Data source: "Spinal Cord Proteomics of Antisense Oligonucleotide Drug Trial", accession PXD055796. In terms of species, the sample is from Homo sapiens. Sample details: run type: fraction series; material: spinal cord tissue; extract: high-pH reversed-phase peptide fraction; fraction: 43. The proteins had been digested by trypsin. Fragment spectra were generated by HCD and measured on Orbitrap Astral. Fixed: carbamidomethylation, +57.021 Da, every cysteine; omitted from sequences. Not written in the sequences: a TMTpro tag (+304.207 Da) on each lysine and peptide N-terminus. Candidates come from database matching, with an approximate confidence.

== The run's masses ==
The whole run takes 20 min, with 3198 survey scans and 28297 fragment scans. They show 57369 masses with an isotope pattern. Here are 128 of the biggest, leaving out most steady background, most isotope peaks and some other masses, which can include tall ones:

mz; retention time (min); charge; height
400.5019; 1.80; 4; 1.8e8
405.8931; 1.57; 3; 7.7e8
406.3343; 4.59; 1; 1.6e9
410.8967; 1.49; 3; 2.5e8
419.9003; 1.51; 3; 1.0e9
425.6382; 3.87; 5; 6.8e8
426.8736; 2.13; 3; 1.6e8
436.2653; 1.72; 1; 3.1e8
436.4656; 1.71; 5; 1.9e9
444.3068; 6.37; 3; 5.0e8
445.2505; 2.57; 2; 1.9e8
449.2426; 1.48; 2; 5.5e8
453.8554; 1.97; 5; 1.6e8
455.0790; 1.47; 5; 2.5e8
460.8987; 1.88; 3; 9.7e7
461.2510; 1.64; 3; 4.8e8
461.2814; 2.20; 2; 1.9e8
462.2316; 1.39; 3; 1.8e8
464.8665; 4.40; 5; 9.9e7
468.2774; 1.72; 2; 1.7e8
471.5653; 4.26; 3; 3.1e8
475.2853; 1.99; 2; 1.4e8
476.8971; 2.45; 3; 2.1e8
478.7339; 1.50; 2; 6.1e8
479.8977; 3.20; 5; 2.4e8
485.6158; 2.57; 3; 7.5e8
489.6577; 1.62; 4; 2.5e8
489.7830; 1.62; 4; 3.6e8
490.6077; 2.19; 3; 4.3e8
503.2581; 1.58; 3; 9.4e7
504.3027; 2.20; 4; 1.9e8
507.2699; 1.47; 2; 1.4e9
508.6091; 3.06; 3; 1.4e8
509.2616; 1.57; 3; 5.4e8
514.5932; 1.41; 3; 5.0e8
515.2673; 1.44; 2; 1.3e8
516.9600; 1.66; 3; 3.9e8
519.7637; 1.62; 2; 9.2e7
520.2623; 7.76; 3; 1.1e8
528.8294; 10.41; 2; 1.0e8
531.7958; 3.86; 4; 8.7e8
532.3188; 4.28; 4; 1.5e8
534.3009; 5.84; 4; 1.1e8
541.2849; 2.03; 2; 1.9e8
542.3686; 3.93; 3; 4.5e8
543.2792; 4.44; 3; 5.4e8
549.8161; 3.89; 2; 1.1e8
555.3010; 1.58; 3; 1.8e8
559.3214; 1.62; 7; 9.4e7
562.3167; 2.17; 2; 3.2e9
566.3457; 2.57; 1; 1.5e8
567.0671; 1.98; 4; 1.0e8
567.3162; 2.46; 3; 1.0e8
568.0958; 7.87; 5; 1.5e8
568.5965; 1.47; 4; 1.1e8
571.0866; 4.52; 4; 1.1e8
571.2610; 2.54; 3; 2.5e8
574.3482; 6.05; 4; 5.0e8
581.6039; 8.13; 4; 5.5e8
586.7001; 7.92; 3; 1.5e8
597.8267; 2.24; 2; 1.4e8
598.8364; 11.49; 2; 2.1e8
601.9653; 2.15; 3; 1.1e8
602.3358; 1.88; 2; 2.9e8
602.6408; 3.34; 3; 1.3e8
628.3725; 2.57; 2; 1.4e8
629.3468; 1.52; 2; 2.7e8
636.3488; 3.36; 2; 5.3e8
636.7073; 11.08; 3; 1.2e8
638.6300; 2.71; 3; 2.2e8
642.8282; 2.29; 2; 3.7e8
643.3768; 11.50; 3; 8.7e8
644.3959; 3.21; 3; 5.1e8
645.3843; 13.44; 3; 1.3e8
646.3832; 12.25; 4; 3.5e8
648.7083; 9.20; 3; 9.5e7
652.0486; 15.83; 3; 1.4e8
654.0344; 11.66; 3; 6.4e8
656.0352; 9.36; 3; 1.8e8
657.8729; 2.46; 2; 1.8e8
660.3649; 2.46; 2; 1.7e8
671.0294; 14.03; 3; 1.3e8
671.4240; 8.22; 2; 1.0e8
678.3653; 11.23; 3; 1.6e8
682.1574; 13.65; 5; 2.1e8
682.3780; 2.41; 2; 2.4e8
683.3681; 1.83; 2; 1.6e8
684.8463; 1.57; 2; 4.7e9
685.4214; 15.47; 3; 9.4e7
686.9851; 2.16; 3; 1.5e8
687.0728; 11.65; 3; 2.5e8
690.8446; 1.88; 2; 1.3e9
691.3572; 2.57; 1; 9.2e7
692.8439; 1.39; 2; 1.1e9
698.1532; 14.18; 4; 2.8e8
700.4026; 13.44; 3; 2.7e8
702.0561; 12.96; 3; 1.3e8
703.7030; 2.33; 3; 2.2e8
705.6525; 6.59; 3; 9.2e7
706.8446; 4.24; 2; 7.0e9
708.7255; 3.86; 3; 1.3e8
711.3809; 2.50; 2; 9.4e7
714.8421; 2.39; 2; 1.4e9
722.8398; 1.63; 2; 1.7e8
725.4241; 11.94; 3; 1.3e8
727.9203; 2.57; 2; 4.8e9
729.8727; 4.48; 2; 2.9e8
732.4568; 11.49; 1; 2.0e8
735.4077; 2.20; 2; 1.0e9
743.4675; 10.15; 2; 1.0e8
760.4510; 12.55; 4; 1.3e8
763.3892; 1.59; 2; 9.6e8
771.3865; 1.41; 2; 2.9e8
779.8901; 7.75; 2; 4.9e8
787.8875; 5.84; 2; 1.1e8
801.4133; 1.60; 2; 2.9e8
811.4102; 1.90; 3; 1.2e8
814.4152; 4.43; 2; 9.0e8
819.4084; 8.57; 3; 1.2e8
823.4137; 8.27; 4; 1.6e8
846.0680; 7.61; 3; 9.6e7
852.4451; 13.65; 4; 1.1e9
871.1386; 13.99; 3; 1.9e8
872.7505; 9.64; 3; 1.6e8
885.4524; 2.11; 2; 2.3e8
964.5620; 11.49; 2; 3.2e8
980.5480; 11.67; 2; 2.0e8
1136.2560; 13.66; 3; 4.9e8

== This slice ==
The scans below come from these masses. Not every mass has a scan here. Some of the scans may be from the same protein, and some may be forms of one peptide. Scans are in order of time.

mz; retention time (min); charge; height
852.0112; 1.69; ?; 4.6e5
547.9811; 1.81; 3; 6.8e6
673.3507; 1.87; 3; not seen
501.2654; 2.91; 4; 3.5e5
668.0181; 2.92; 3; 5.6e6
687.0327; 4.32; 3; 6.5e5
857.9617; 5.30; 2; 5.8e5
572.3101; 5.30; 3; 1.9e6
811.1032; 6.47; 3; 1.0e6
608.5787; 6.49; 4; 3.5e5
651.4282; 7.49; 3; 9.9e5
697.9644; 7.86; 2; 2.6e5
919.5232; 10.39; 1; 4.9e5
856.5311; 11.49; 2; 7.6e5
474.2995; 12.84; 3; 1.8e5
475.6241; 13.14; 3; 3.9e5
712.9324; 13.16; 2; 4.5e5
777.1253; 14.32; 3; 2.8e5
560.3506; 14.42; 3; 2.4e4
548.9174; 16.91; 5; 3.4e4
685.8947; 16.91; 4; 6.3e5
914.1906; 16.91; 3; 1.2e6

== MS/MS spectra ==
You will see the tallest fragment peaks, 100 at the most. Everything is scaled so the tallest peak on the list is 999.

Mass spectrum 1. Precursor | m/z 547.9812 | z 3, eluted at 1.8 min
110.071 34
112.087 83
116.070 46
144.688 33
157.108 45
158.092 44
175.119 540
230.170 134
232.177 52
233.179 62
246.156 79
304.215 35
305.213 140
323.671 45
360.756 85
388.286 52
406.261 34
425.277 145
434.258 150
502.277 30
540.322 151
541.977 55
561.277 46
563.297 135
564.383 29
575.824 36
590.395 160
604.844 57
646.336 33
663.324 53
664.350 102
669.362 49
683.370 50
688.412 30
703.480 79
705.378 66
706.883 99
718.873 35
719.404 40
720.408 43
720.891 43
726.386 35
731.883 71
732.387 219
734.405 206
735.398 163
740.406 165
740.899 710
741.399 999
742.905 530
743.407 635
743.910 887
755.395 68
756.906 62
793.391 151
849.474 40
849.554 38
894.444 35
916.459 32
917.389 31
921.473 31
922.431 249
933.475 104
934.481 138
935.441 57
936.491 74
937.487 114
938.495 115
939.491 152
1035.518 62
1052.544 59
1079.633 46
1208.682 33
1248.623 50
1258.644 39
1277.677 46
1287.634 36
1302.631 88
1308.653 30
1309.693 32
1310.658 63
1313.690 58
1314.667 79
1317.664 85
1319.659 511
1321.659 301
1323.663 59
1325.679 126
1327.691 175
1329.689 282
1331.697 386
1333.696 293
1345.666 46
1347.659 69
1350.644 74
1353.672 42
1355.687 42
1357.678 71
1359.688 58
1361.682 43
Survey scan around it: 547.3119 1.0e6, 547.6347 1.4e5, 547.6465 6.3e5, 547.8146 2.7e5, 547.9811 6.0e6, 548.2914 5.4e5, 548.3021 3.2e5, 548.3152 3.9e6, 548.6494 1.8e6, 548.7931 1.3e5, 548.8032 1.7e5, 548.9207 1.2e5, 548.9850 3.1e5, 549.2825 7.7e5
Peaks accounted for: 175.119 y(1) +R, 304.215 y(2)++ +K, 360.756 y(3)++ +L, 849.554 y(4) +E, 425.277 y(4)++, 1079.633 y(6) +TE, 540.322 y(6)++, 1208.682 y(7) +E, 604.844 y(7)++, 434.258 b(1) +E, 563.297 b(2) +E, 664.350 b(3) +T, 793.391 b(4) +E, 922.431 b(5) +E, 1035.518 b(6) +L, 734.405 b(7)++ +K, 157.108 y(1)-H2O, 158.092 y(1)-NH3, 590.395 y(2)-NH3, 703.480 y(3)-NH3, 646.336 b(3)-H2O, 406.261 a(1), 541.977 precursor-H2O+++, 112.087 imm R-NH3, 305.213 cleaved tag
Peptide: EETEELKR (confidence 99%)

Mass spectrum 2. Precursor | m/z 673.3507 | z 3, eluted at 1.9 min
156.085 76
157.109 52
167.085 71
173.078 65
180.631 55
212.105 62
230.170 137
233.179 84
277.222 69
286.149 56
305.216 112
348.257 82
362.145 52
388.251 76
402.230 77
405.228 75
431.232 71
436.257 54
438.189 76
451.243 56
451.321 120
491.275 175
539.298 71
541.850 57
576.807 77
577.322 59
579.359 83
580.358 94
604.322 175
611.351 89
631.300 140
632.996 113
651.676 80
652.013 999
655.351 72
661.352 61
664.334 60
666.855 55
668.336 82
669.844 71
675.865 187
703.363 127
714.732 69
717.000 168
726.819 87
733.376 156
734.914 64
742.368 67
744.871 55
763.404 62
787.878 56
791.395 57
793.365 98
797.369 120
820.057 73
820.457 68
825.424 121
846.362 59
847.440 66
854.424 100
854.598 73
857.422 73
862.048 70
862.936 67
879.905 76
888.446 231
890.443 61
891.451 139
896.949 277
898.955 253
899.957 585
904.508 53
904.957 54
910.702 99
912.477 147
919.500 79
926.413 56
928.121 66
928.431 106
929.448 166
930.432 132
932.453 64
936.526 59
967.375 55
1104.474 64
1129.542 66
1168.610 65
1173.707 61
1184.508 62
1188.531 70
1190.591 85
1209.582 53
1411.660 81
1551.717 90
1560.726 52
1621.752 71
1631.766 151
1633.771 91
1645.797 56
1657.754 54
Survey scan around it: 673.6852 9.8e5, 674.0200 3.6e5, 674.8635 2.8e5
Peaks accounted for: 451.321 y(1) +K, 580.358 y(2) +E, 936.526 y(5) +NEL, 611.351 y(7)++ +ER, 675.865 y(8)++ +E, 733.376 y(9)++ +D, 668.336 b(3) +M[+15.9949]TD, 797.369 b(4) +E, 926.413 b(5) +E, 919.500 y(5)-NH3, 666.855 y(8)-H2O++, 305.216 cleaved tag
Peptide: M[+15.9949]TDEERNELEK (confidence 90%)

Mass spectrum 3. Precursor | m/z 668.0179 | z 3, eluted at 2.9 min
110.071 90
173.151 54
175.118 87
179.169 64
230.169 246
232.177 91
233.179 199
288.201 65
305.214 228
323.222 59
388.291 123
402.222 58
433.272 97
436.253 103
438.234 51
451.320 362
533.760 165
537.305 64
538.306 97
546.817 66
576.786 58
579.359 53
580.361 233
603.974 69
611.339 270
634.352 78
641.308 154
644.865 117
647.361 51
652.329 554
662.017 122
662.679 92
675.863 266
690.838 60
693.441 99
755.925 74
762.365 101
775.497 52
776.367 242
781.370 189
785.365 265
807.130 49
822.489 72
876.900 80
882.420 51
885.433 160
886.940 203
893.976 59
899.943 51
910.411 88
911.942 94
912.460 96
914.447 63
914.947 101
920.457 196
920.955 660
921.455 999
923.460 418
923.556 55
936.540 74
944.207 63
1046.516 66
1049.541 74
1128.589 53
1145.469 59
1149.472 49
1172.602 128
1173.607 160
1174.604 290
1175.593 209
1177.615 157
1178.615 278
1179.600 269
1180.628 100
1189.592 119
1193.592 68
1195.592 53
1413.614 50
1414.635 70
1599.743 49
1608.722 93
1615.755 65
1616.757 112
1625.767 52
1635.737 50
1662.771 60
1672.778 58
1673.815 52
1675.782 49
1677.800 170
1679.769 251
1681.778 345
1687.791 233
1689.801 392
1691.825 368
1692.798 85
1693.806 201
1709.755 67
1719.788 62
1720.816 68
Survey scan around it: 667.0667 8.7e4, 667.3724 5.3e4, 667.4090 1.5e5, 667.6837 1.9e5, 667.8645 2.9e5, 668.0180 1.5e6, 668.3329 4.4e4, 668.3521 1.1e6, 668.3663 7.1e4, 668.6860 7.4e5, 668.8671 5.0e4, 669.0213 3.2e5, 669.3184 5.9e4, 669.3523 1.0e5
Relative to scan 2, this peptide measures about 16.00 Da lighter. Shared peaks include scan 2's y(1), y(2), y(5), y(7)++ and y(8)++. Moved by the same mass: that scan's b(3) to 652.329, b(4) to 781.370, b(5) to 910.411.
Peaks accounted for: 451.320 y(1) +K, 580.361 y(2) +E, 693.441 y(3) +L, 822.489 y(4) +E, 936.540 y(5) +N, 546.817 y(6)++ +R, 611.339 y(7)++ +E, 675.863 y(8)++ +E, 436.253 b(1) +M, 537.305 b(2) +T, 652.329 b(3) +D, 781.370 b(4) +E, 910.411 b(5) +E, 533.760 b(6)++ +R, 776.367 b(10)++, 538.306 y(6)-NH3++, 882.420 a(5), 662.017 precursor-H2O+++, 305.214 cleaved tag
Peptide: MTDEERNELEK (confidence 99%)

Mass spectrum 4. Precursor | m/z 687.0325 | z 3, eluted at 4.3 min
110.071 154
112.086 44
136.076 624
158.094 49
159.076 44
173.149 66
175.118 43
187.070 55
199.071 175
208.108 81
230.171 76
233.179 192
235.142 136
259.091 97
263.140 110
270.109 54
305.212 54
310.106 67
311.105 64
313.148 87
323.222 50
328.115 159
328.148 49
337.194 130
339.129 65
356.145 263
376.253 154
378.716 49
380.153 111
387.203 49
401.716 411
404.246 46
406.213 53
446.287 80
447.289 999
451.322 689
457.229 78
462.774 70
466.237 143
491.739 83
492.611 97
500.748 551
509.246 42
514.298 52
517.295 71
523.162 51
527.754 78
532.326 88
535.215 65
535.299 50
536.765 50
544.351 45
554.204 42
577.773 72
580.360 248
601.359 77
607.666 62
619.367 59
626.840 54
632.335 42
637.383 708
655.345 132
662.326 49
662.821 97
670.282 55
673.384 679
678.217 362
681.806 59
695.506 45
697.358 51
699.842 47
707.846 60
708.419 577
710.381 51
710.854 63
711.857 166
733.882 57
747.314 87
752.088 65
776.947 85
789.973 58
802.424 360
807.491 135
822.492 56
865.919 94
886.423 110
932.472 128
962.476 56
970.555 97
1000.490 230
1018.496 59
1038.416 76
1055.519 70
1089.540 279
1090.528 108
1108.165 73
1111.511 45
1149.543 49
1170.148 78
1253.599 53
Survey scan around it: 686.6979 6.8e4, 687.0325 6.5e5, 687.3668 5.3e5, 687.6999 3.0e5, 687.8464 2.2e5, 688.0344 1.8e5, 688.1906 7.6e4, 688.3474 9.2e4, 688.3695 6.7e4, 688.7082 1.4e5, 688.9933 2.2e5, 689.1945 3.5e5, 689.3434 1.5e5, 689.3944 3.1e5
Peaks accounted for: 451.322 y(1) +K, 580.360 y(2) +E, 637.383 y(3) +G, 708.419 y(4) +A, 807.491 y(5) +V, 404.246 y(5)++, 970.555 y(6) +Y, 376.253 b(1) +A, 447.289 b(2) +A, 544.351 b(3) +P, 673.384 b(4) +E, 802.424 b(5) +E, 1018.496 b(7) +ES, 1089.540 b(8) +A, 619.367 y(3)-H2O, 1000.490 b(7)-H2O, 159.076 SA internal, 187.070 GE internal, 235.142 YV-CO internal, 259.091 EE internal, 263.140 YV internal, 356.145 PEE internal, 136.076 imm Y, 305.212 cleaved tag
Peptide: AAPEEESAYVAGEK (confidence 99%)

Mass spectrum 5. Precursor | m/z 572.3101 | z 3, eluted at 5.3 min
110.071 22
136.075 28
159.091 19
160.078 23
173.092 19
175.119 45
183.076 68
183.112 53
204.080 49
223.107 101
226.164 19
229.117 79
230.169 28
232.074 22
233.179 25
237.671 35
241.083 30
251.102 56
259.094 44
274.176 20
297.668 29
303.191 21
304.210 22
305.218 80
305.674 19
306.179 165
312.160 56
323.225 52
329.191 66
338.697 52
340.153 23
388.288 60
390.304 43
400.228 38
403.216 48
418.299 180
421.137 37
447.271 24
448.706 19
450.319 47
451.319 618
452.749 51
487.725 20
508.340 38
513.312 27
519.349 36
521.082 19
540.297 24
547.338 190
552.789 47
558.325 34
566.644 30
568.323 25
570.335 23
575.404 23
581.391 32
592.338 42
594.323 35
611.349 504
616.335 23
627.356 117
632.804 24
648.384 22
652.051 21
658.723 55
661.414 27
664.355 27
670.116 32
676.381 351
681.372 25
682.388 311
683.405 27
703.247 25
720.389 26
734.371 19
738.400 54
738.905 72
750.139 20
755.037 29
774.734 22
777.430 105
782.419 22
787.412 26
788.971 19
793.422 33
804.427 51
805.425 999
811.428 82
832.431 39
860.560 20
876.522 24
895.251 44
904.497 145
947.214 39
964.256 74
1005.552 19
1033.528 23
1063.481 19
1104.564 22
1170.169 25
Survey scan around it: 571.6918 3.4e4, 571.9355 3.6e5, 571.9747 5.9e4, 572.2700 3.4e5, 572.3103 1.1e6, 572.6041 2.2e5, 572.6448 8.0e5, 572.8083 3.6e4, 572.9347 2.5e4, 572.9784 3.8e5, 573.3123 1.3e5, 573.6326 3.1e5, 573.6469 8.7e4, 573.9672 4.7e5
Peaks accounted for: 451.319 y(1) +K, 226.164 y(1)++, 611.349 y(2) +C, 306.179 y(2)++, 682.388 y(3) +A, 811.428 y(4) +E, 418.299 b(1) +L, 547.338 b(2) +E, 676.381 b(3) +E, 805.425 b(4) +E, 904.497 b(5) +V, 1033.528 b(6) +E, 1104.564 b(7) +A, 594.323 y(2)-NH3, 297.668 y(2)-NH3++, 793.422 y(4)-H2O, 787.412 b(4)-H2O, 390.304 a(1), 519.349 a(2), 648.384 a(3), 777.430 a(4), 204.080 AC-CO internal, 229.117 EV internal, 232.074 AC internal, 241.083 EE-H2O internal, 259.094 EE internal
Peptide: LEEEVEACK (confidence 99%)

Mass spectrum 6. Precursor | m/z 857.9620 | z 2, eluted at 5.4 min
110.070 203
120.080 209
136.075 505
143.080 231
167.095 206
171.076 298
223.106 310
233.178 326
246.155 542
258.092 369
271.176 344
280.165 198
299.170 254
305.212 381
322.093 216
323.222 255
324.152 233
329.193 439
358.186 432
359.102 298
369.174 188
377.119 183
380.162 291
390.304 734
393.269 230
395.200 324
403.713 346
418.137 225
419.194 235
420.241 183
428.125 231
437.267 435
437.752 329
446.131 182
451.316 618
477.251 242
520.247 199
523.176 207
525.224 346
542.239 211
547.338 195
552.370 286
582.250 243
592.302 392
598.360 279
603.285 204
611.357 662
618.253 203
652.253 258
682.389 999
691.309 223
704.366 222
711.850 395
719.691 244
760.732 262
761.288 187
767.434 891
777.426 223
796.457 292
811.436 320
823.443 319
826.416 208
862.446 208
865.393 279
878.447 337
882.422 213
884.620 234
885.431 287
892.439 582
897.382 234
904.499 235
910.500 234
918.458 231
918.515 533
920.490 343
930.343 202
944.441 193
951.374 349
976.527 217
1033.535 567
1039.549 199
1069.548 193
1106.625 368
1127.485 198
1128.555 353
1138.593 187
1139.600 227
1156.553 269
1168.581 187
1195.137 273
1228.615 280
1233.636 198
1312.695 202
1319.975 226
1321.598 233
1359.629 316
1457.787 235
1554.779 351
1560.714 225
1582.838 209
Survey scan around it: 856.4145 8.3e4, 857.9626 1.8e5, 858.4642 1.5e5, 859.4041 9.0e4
Same neutral mass as scan 5, in a different charge state and at about the same time. The peaks in common include scan 5's b(2), b(5), b(6), y(1), y(2), y(3) and y(4).
Peaks accounted for: 451.316 y(1) +K, 611.357 y(2) +C, 682.389 y(3) +A, 811.436 y(4) +E, 910.500 y(5) +V, 1039.549 y(6) +E, 1168.581 y(7) +E, 547.338 b(2) +LE, 904.499 b(5) +EEV, 1033.535 b(6) +E, 390.304 a(1)
Peptide: LEEEVEACK (confidence 99%)

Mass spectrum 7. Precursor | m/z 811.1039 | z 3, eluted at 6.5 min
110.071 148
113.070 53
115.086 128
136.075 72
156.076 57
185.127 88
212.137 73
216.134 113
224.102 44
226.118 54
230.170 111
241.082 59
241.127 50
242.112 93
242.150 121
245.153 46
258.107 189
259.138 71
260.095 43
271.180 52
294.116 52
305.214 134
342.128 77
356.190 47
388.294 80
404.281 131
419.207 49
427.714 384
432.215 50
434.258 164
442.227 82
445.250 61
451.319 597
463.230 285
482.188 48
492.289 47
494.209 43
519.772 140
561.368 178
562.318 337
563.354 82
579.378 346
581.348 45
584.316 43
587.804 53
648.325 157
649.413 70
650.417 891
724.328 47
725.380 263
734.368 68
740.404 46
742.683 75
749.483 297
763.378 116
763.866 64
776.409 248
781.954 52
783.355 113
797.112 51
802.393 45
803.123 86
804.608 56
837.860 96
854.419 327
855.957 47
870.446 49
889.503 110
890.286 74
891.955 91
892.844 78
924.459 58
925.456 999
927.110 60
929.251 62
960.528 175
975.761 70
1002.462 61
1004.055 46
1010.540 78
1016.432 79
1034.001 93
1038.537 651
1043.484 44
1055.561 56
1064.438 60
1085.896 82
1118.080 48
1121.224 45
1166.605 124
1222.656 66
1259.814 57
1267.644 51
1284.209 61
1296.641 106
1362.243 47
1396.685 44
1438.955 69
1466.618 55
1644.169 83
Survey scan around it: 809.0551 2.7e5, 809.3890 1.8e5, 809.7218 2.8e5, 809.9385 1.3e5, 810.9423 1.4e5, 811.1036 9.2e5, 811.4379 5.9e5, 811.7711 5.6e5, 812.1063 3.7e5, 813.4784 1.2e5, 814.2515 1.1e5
Peaks accounted for: 451.319 y(1) +K, 579.378 y(2) +Q, 650.417 y(3) +A, 749.483 y(4) +V, 434.258 b(1) +E, 562.318 b(2) +Q, 725.380 b(3) +Y, 854.419 b(4) +E, 925.456 b(5) +A, 1038.537 b(6) +L, 1166.605 b(7) +Q, 561.368 y(2)-H2O, 1010.540 a(6), 185.127 AL internal, 242.150 LQ internal, 258.107 QE internal, 442.227 EALQ internal, 136.075 imm Y, 305.214 cleaved tag
Peptide: EQYEALQEETRVAQK picked at isotope +1 (confidence 65%); EQYEALQ[+0.9840]EETRVAQK (confidence 20%)

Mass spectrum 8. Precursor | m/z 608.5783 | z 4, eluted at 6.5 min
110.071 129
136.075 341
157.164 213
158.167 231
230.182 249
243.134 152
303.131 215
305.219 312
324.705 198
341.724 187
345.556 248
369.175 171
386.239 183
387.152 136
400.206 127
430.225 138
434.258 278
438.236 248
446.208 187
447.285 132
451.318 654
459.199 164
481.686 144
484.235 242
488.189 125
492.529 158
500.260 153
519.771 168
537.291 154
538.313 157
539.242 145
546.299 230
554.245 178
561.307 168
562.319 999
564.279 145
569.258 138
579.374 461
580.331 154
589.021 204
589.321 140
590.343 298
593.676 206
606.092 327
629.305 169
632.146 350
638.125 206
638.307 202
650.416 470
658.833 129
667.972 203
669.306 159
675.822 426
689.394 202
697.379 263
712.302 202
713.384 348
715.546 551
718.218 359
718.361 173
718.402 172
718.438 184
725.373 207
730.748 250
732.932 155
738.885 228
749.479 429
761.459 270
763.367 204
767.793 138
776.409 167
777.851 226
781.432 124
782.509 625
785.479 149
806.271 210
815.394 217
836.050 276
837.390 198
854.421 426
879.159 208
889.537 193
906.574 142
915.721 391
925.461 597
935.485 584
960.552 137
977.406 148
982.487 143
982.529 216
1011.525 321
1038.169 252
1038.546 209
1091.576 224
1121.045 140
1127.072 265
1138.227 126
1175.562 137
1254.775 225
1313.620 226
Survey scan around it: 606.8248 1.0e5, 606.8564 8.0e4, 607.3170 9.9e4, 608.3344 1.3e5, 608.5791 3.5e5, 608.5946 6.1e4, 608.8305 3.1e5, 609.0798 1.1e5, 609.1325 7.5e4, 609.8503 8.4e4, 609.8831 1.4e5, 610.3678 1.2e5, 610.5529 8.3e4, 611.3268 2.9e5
Peaks accounted for: 451.318 y(1) +K, 579.374 y(2) +Q, 650.416 y(3) +A, 749.479 y(4) +V, 906.574 y(5) +R[+0.9840], 697.379 y(9)++, 935.485 y(13)++, 434.258 b(1) +E, 562.319 b(2) +Q, 725.373 b(3) +Y, 854.421 b(4) +E, 925.461 b(5) +A, 1038.546 b(6) +L, 889.537 y(5)-NH3, 837.390 b(4)-NH3, 982.487 b(14)-NH3++, 387.152 QEE internal, 136.075 imm Y
Peptide: EQYEALQEETR[+0.9840]VAQK (confidence 90%)

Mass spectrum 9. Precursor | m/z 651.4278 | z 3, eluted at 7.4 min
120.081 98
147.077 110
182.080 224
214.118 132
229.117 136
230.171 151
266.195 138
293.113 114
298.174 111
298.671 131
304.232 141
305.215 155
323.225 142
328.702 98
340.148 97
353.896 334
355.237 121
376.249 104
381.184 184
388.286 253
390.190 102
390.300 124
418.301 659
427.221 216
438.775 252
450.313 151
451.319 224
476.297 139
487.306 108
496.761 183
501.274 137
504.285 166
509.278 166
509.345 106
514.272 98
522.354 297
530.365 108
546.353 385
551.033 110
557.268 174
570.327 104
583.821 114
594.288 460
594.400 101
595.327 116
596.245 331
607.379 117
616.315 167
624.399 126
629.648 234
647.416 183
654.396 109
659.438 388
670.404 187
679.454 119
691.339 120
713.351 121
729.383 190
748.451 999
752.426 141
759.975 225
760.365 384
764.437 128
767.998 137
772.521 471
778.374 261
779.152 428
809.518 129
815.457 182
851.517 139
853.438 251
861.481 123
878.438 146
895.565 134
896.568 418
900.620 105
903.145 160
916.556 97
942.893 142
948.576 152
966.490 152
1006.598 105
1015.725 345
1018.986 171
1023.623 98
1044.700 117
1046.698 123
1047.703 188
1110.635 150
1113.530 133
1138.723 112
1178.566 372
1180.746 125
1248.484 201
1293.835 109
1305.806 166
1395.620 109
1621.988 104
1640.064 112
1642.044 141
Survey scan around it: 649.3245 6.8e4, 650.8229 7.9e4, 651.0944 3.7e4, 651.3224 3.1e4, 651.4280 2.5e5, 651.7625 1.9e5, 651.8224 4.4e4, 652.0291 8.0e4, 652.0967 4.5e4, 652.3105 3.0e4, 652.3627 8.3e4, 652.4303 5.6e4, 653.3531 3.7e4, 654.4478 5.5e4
Peaks accounted for: 451.319 y(1) +K, 522.354 y(2) +A, 748.451 y(4) +PE, 1180.746 y(5) +K, 1293.835 y(6) +L, 647.416 y(6)++, 767.998 y(8)++ +QI, 418.301 b(1) +L, 546.353 b(2) +Q, 659.438 b(3) +I, 772.521 b(4) +L, 594.400 b(5)-NH3++, 390.300 a(1), 305.215 cleaved tag
Peptide: LQILKPEAK (confidence 99%)

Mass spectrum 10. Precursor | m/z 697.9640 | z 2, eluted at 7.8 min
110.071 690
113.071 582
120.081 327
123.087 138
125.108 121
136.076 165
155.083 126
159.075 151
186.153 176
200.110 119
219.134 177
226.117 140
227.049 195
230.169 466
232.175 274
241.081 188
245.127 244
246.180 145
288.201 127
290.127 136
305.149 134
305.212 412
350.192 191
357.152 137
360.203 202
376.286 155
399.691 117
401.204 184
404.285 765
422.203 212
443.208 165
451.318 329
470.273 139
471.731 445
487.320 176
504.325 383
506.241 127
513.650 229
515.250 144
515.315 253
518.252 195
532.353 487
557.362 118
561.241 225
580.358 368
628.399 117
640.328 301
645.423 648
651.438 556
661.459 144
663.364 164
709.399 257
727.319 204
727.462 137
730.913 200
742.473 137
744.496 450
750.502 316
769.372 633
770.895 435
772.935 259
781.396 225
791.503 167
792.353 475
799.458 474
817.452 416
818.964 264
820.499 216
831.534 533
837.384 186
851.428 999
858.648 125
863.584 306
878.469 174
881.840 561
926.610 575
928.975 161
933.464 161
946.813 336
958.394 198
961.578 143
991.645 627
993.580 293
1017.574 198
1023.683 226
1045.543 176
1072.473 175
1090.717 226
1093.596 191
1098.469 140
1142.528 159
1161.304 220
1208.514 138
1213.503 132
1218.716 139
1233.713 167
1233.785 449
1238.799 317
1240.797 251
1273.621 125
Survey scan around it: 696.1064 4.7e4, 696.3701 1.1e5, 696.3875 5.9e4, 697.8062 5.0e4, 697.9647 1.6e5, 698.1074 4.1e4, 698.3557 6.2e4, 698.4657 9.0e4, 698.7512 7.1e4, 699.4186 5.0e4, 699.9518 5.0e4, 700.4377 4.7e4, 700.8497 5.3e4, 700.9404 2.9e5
Peaks accounted for: 451.318 y(1) +K, 651.438 y(3) +SI, 750.502 y(4) +V, 863.584 y(5) +I, 991.645 y(6) +Q, 404.285 b(1) +V, 645.423 b(3) +QI, 744.496 b(4) +V, 831.534 b(5) +S, 487.320 y(6)-H2O++, 515.315 b(2)-NH3, 628.399 b(3)-NH3, 727.462 b(4)-NH3, 926.610 b(6)-H2O, 376.286 a(1), 305.212 cleaved tag
Peptide: VQIVSIK (confidence 95%)

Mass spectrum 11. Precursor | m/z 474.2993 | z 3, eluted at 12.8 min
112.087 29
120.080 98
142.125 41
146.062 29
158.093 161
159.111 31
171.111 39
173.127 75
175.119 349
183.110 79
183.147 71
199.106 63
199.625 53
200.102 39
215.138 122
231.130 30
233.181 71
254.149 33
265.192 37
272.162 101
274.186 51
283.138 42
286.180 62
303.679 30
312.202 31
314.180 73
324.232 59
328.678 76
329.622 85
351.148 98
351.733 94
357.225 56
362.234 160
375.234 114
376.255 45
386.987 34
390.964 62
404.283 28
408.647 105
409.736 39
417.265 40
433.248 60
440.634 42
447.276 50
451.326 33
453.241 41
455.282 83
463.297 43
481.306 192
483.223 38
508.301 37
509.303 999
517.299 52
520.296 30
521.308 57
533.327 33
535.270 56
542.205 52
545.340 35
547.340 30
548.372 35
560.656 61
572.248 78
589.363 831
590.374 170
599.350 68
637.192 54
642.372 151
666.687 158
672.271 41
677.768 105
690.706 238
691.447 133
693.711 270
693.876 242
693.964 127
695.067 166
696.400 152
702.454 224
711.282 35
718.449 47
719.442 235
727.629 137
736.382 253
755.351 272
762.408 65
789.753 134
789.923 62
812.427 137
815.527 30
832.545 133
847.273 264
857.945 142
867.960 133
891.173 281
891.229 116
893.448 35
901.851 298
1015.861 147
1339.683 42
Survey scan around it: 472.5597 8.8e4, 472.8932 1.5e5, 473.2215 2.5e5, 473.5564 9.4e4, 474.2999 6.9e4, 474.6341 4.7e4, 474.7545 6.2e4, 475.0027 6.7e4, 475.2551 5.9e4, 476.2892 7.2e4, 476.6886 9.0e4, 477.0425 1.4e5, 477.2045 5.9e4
Peaks accounted for: 175.119 y(1) +R, 274.186 y(2) +V, 375.234 y(3) +T, 589.363 y(5) +TI, 702.454 y(6) +I, 351.733 y(6)++, 815.527 y(7) +L, 362.234 b(1) +G, 509.303 b(2) +F, 719.442 b(4) +PL, 158.093 y(1)-NH3, 357.225 y(3)-H2O, 286.180 y(5)-H2O++, 481.306 a(2), 691.447 a(4), 112.087 imm R-NH3, 120.080 imm F
Peptide: GFPLITITVR (confidence 99%)

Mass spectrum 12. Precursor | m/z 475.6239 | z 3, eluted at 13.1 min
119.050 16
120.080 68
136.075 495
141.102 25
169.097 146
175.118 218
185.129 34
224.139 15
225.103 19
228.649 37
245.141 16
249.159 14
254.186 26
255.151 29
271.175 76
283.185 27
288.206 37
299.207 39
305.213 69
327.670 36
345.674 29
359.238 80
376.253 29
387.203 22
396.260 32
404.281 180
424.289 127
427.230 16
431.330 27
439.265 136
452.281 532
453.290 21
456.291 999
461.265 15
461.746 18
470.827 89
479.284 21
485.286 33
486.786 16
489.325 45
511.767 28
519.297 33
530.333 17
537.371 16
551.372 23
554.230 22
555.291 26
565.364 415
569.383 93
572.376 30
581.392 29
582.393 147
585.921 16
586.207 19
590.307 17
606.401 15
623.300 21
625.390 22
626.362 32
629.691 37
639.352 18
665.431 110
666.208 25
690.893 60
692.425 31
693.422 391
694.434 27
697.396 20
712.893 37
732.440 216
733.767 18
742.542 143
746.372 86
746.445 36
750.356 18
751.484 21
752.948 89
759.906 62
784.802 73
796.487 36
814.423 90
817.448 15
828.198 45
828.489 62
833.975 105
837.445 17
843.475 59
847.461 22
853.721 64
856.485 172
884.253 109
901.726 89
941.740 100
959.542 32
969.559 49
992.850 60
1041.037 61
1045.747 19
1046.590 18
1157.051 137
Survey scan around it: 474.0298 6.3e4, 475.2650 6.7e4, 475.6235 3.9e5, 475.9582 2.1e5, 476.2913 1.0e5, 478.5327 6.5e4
Peaks accounted for: 175.118 y(1) +R, 359.238 y(3) +AI, 456.291 y(4) +P, 228.649 y(4)++, 732.440 y(6) +YL, 452.281 b(1) +F, 565.364 b(2) +L, 693.422 b(3) +Q, 856.485 b(4) +Y, 969.559 b(5) +L, 271.175 y(2)-NH3, 439.265 y(4)-NH3, 843.475 y(7)-NH3, 424.289 a(1), 537.371 a(2), 665.431 a(3), 828.489 a(4), 141.102 PA-CO internal, 169.097 PA internal, 185.129 AI internal, 120.080 imm F, 136.075 imm Y, 305.213 cleaved tag
Peptide: FLQYLPAIR (confidence 99%)

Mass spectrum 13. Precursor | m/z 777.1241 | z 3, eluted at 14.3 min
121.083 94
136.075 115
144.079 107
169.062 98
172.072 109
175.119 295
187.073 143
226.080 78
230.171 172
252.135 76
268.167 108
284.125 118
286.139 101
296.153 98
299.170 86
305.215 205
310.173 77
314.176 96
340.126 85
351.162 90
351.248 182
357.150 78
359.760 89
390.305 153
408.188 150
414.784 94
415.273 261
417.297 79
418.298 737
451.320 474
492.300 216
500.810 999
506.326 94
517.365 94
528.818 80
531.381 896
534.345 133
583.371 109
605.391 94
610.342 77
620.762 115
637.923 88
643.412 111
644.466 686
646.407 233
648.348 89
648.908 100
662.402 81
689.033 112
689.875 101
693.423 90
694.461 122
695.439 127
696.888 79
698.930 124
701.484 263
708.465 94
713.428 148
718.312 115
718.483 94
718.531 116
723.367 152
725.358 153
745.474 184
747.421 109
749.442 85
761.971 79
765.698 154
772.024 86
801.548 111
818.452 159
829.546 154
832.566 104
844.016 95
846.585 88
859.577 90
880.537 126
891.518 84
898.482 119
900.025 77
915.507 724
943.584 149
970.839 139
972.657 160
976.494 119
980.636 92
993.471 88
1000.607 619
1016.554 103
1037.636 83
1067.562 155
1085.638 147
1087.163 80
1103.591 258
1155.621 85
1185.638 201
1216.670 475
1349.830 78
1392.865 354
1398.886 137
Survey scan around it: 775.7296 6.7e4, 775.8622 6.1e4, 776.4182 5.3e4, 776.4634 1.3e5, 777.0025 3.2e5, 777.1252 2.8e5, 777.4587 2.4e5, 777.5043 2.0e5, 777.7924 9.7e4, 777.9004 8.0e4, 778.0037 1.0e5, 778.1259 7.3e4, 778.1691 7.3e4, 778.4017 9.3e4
Peaks accounted for: 175.119 y(1) +R, 648.348 y(5), 747.421 y(6) +V, 818.452 y(7) +A, 915.507 y(8) +P, 1016.554 y(9) +T, 1103.591 y(10) +S, 1216.670 y(11) +L, 418.298 b(1) +L, 531.381 b(2) +I, 644.466 b(3) +I, 701.484 b(4) +G, 829.546 b(5) +Q, 943.584 b(6) +N, 1000.607 b(7) +G, 898.482 y(8)-NH3, 390.305 a(1), 801.548 a(5), 268.167 PAV internal, 286.139 STP internal, 299.170 IGQ internal, 357.150 GQNG internal, 305.215 cleaved tag
Peptide: LIIGQNGILSTPAVSCIIR (confidence 99%)

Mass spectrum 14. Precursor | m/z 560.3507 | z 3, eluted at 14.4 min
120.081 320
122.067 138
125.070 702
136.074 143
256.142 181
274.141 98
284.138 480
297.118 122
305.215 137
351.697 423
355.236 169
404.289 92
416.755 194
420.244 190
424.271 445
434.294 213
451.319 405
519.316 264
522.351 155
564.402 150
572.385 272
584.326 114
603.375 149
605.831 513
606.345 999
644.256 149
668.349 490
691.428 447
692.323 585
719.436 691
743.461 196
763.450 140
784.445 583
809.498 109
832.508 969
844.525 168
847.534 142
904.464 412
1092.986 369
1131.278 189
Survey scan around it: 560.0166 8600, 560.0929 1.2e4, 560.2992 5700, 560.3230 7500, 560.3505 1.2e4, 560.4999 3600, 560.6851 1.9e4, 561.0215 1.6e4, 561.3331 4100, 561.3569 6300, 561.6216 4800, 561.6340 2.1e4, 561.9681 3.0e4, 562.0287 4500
Peaks accounted for: 451.319 y(1) +K, 564.402 y(2) +I, 847.534 y(4) +PW, 424.271 y(4)++, 404.289 b(1) +V, 519.316 b(2) +D, 606.345 b(3) +S, 719.436 b(4) +L, 832.508 b(5) +I, 434.294 y(1)-NH3, 691.428 a(4), 305.215 cleaved tag
Peptide: VDSLIPWIK (confidence 99%)

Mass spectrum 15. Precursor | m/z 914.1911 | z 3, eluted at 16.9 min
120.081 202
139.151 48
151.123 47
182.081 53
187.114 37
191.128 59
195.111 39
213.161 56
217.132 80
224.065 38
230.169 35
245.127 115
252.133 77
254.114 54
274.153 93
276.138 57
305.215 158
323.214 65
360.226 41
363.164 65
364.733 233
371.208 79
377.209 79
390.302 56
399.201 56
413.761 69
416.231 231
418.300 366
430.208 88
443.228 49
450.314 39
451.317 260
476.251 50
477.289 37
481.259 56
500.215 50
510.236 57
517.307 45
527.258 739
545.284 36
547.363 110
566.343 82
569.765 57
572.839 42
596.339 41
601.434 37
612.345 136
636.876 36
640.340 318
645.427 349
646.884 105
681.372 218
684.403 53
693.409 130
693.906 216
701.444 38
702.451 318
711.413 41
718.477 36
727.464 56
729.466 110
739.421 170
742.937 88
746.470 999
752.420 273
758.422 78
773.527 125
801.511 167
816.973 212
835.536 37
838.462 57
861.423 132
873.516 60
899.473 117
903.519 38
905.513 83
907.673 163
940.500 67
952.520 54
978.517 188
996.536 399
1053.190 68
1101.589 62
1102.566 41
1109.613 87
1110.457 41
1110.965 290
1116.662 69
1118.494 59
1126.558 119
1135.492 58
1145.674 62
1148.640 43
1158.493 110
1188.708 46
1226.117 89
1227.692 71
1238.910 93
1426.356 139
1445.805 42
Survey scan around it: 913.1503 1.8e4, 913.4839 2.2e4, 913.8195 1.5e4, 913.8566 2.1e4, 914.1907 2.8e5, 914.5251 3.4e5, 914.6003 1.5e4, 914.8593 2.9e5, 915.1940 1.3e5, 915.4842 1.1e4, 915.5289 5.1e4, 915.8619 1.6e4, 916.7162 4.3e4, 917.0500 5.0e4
Peaks accounted for: 451.317 y(1) +K, 566.343 y(2) +D, 681.372 y(3) +D, 752.420 y(4) +A, 899.473 y(5) +F, 996.536 y(6) +P, 1109.613 y(7) +L, 418.300 b(1) +I, 645.427 b(3) +QV, 746.470 b(4) +T, 978.517 y(6)-H2O, 940.500 y(14)-H2O++, 390.302 a(1), 718.477 a(4), 252.133 PPG internal, 360.226 LVF internal, 399.201 PPGF internal, 430.208 PGFQ internal, 527.258 PPGFQ internal, 640.340 PPGFQL internal, 120.081 imm F, 305.215 cleaved tag
Peptide: IQVTPPGFQLVFLPFADDK (confidence 99%)

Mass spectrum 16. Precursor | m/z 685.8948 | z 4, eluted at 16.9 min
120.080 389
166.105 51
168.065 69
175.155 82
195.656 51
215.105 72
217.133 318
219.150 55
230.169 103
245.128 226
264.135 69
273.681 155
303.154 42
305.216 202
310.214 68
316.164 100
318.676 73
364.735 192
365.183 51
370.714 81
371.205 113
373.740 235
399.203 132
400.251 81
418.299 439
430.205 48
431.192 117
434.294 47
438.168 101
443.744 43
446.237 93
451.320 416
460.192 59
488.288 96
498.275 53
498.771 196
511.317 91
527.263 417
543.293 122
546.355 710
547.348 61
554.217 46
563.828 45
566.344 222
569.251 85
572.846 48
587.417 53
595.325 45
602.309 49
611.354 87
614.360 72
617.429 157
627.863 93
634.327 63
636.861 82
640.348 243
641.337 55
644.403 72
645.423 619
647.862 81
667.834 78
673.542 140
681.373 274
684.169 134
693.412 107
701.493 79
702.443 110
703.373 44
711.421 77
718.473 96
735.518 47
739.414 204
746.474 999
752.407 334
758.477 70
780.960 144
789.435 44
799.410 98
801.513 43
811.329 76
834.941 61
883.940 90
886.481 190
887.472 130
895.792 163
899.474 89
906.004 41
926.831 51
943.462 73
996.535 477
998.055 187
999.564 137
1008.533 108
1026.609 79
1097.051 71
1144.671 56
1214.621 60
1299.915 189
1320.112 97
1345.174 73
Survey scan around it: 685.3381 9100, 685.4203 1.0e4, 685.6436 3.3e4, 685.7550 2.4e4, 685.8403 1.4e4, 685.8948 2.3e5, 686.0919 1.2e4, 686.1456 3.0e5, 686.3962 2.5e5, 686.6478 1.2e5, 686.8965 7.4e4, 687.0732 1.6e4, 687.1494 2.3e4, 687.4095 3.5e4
Same neutral mass as scan 15, at another charge and at about the same time. Shared peaks include that scan's b(3), b(4), y(1), y(2), y(3), y(4), y(5) and y(6).
Peaks accounted for: 451.320 y(1) +K, 566.344 y(2) +D, 681.373 y(3) +D, 752.407 y(4) +A, 899.474 y(5) +F, 996.535 y(6) +P, 498.771 y(6)++, 998.055 y(15)++, 418.299 b(1) +I, 546.355 b(2) +Q, 645.423 b(3) +V, 746.474 b(4) +T, 1144.671 b(8), 434.294 y(1)-NH3, 617.429 a(3), 718.473 a(4), 217.133 PF-CO internal, 245.128 PF internal, 316.164 PFA internal, 399.203 PPGF internal, 430.205 PGFQ internal, 431.192 PFAD internal, 446.237 GFQL internal, 488.288 FQLV internal, 527.263 PPGFQ internal, 543.293 PGFQL internal, 640.348 PPGFQL internal, 120.080 imm F, 305.216 cleaved tag
Peptide: IQVTPPGFQLVFLPFADDK (confidence 99%)

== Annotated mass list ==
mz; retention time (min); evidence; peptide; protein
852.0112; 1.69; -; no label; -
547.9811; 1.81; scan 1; EETEELKR; XRCC6
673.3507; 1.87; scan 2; M[+15.9949]TDEERNELEK; DST
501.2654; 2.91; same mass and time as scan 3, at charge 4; MTDEERNELEK; DST
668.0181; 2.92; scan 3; MTDEERNELEK; DST
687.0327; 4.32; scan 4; AAPEEESAYVAGEK; NSFL1C
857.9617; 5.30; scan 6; LEEEVEACK; MACF1
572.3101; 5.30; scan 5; LEEEVEACK; MACF1
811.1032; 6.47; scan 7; EQYEALQEETRVAQK picked at isotope +1 (uncertain); MACF1
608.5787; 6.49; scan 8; EQYEALQEETR[+0.9840]VAQK; MACF1
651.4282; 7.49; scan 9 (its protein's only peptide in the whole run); LQILKPEAK; DUSP12 (rests on one peptide)
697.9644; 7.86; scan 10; VQIVSIK; GNA13
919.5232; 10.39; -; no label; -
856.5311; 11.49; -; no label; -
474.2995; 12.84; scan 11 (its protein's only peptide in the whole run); GFPLITITVR; ERAP1 (rests on one peptide)
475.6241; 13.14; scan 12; FLQYLPAIR; GNA13
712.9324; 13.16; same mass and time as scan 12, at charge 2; FLQYLPAIR; GNA13
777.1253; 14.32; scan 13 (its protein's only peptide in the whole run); LIIGQNGILSTPAVSCIIR; PGM5 (rests on one peptide)
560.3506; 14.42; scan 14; VDSLIPWIK; MACF1
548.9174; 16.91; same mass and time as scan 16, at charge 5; IQVTPPGFQLVFLPFADDK; XRCC6
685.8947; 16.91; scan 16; IQVTPPGFQLVFLPFADDK; XRCC6
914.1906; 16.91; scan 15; IQVTPPGFQLVFLPFADDK; XRCC6

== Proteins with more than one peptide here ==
- Scans 1, 15 and 16: 2 peptides of X-ray repair cross-complementing protein 6 (XRCC6, P12956). These scans cover residues 332-339 and 425-443 of its 609 residues.
- Scans 5, 6, 7, 8 and 14: 3 peptides of Microtubule-actin cross-linking factor 1, isoforms 1/2/3/4/5 (MACF1, Q9UPN3). These scans cover residues 323-331, 1018-1026 and 3708-3722 of its 7388 residues.
- Scans 10 and 12: 2 peptides of Guanine nucleotide-binding protein subunit alpha-13 (GNA13, Q14344). These scans cover residues 142-150 and 300-306 of its 377 residues.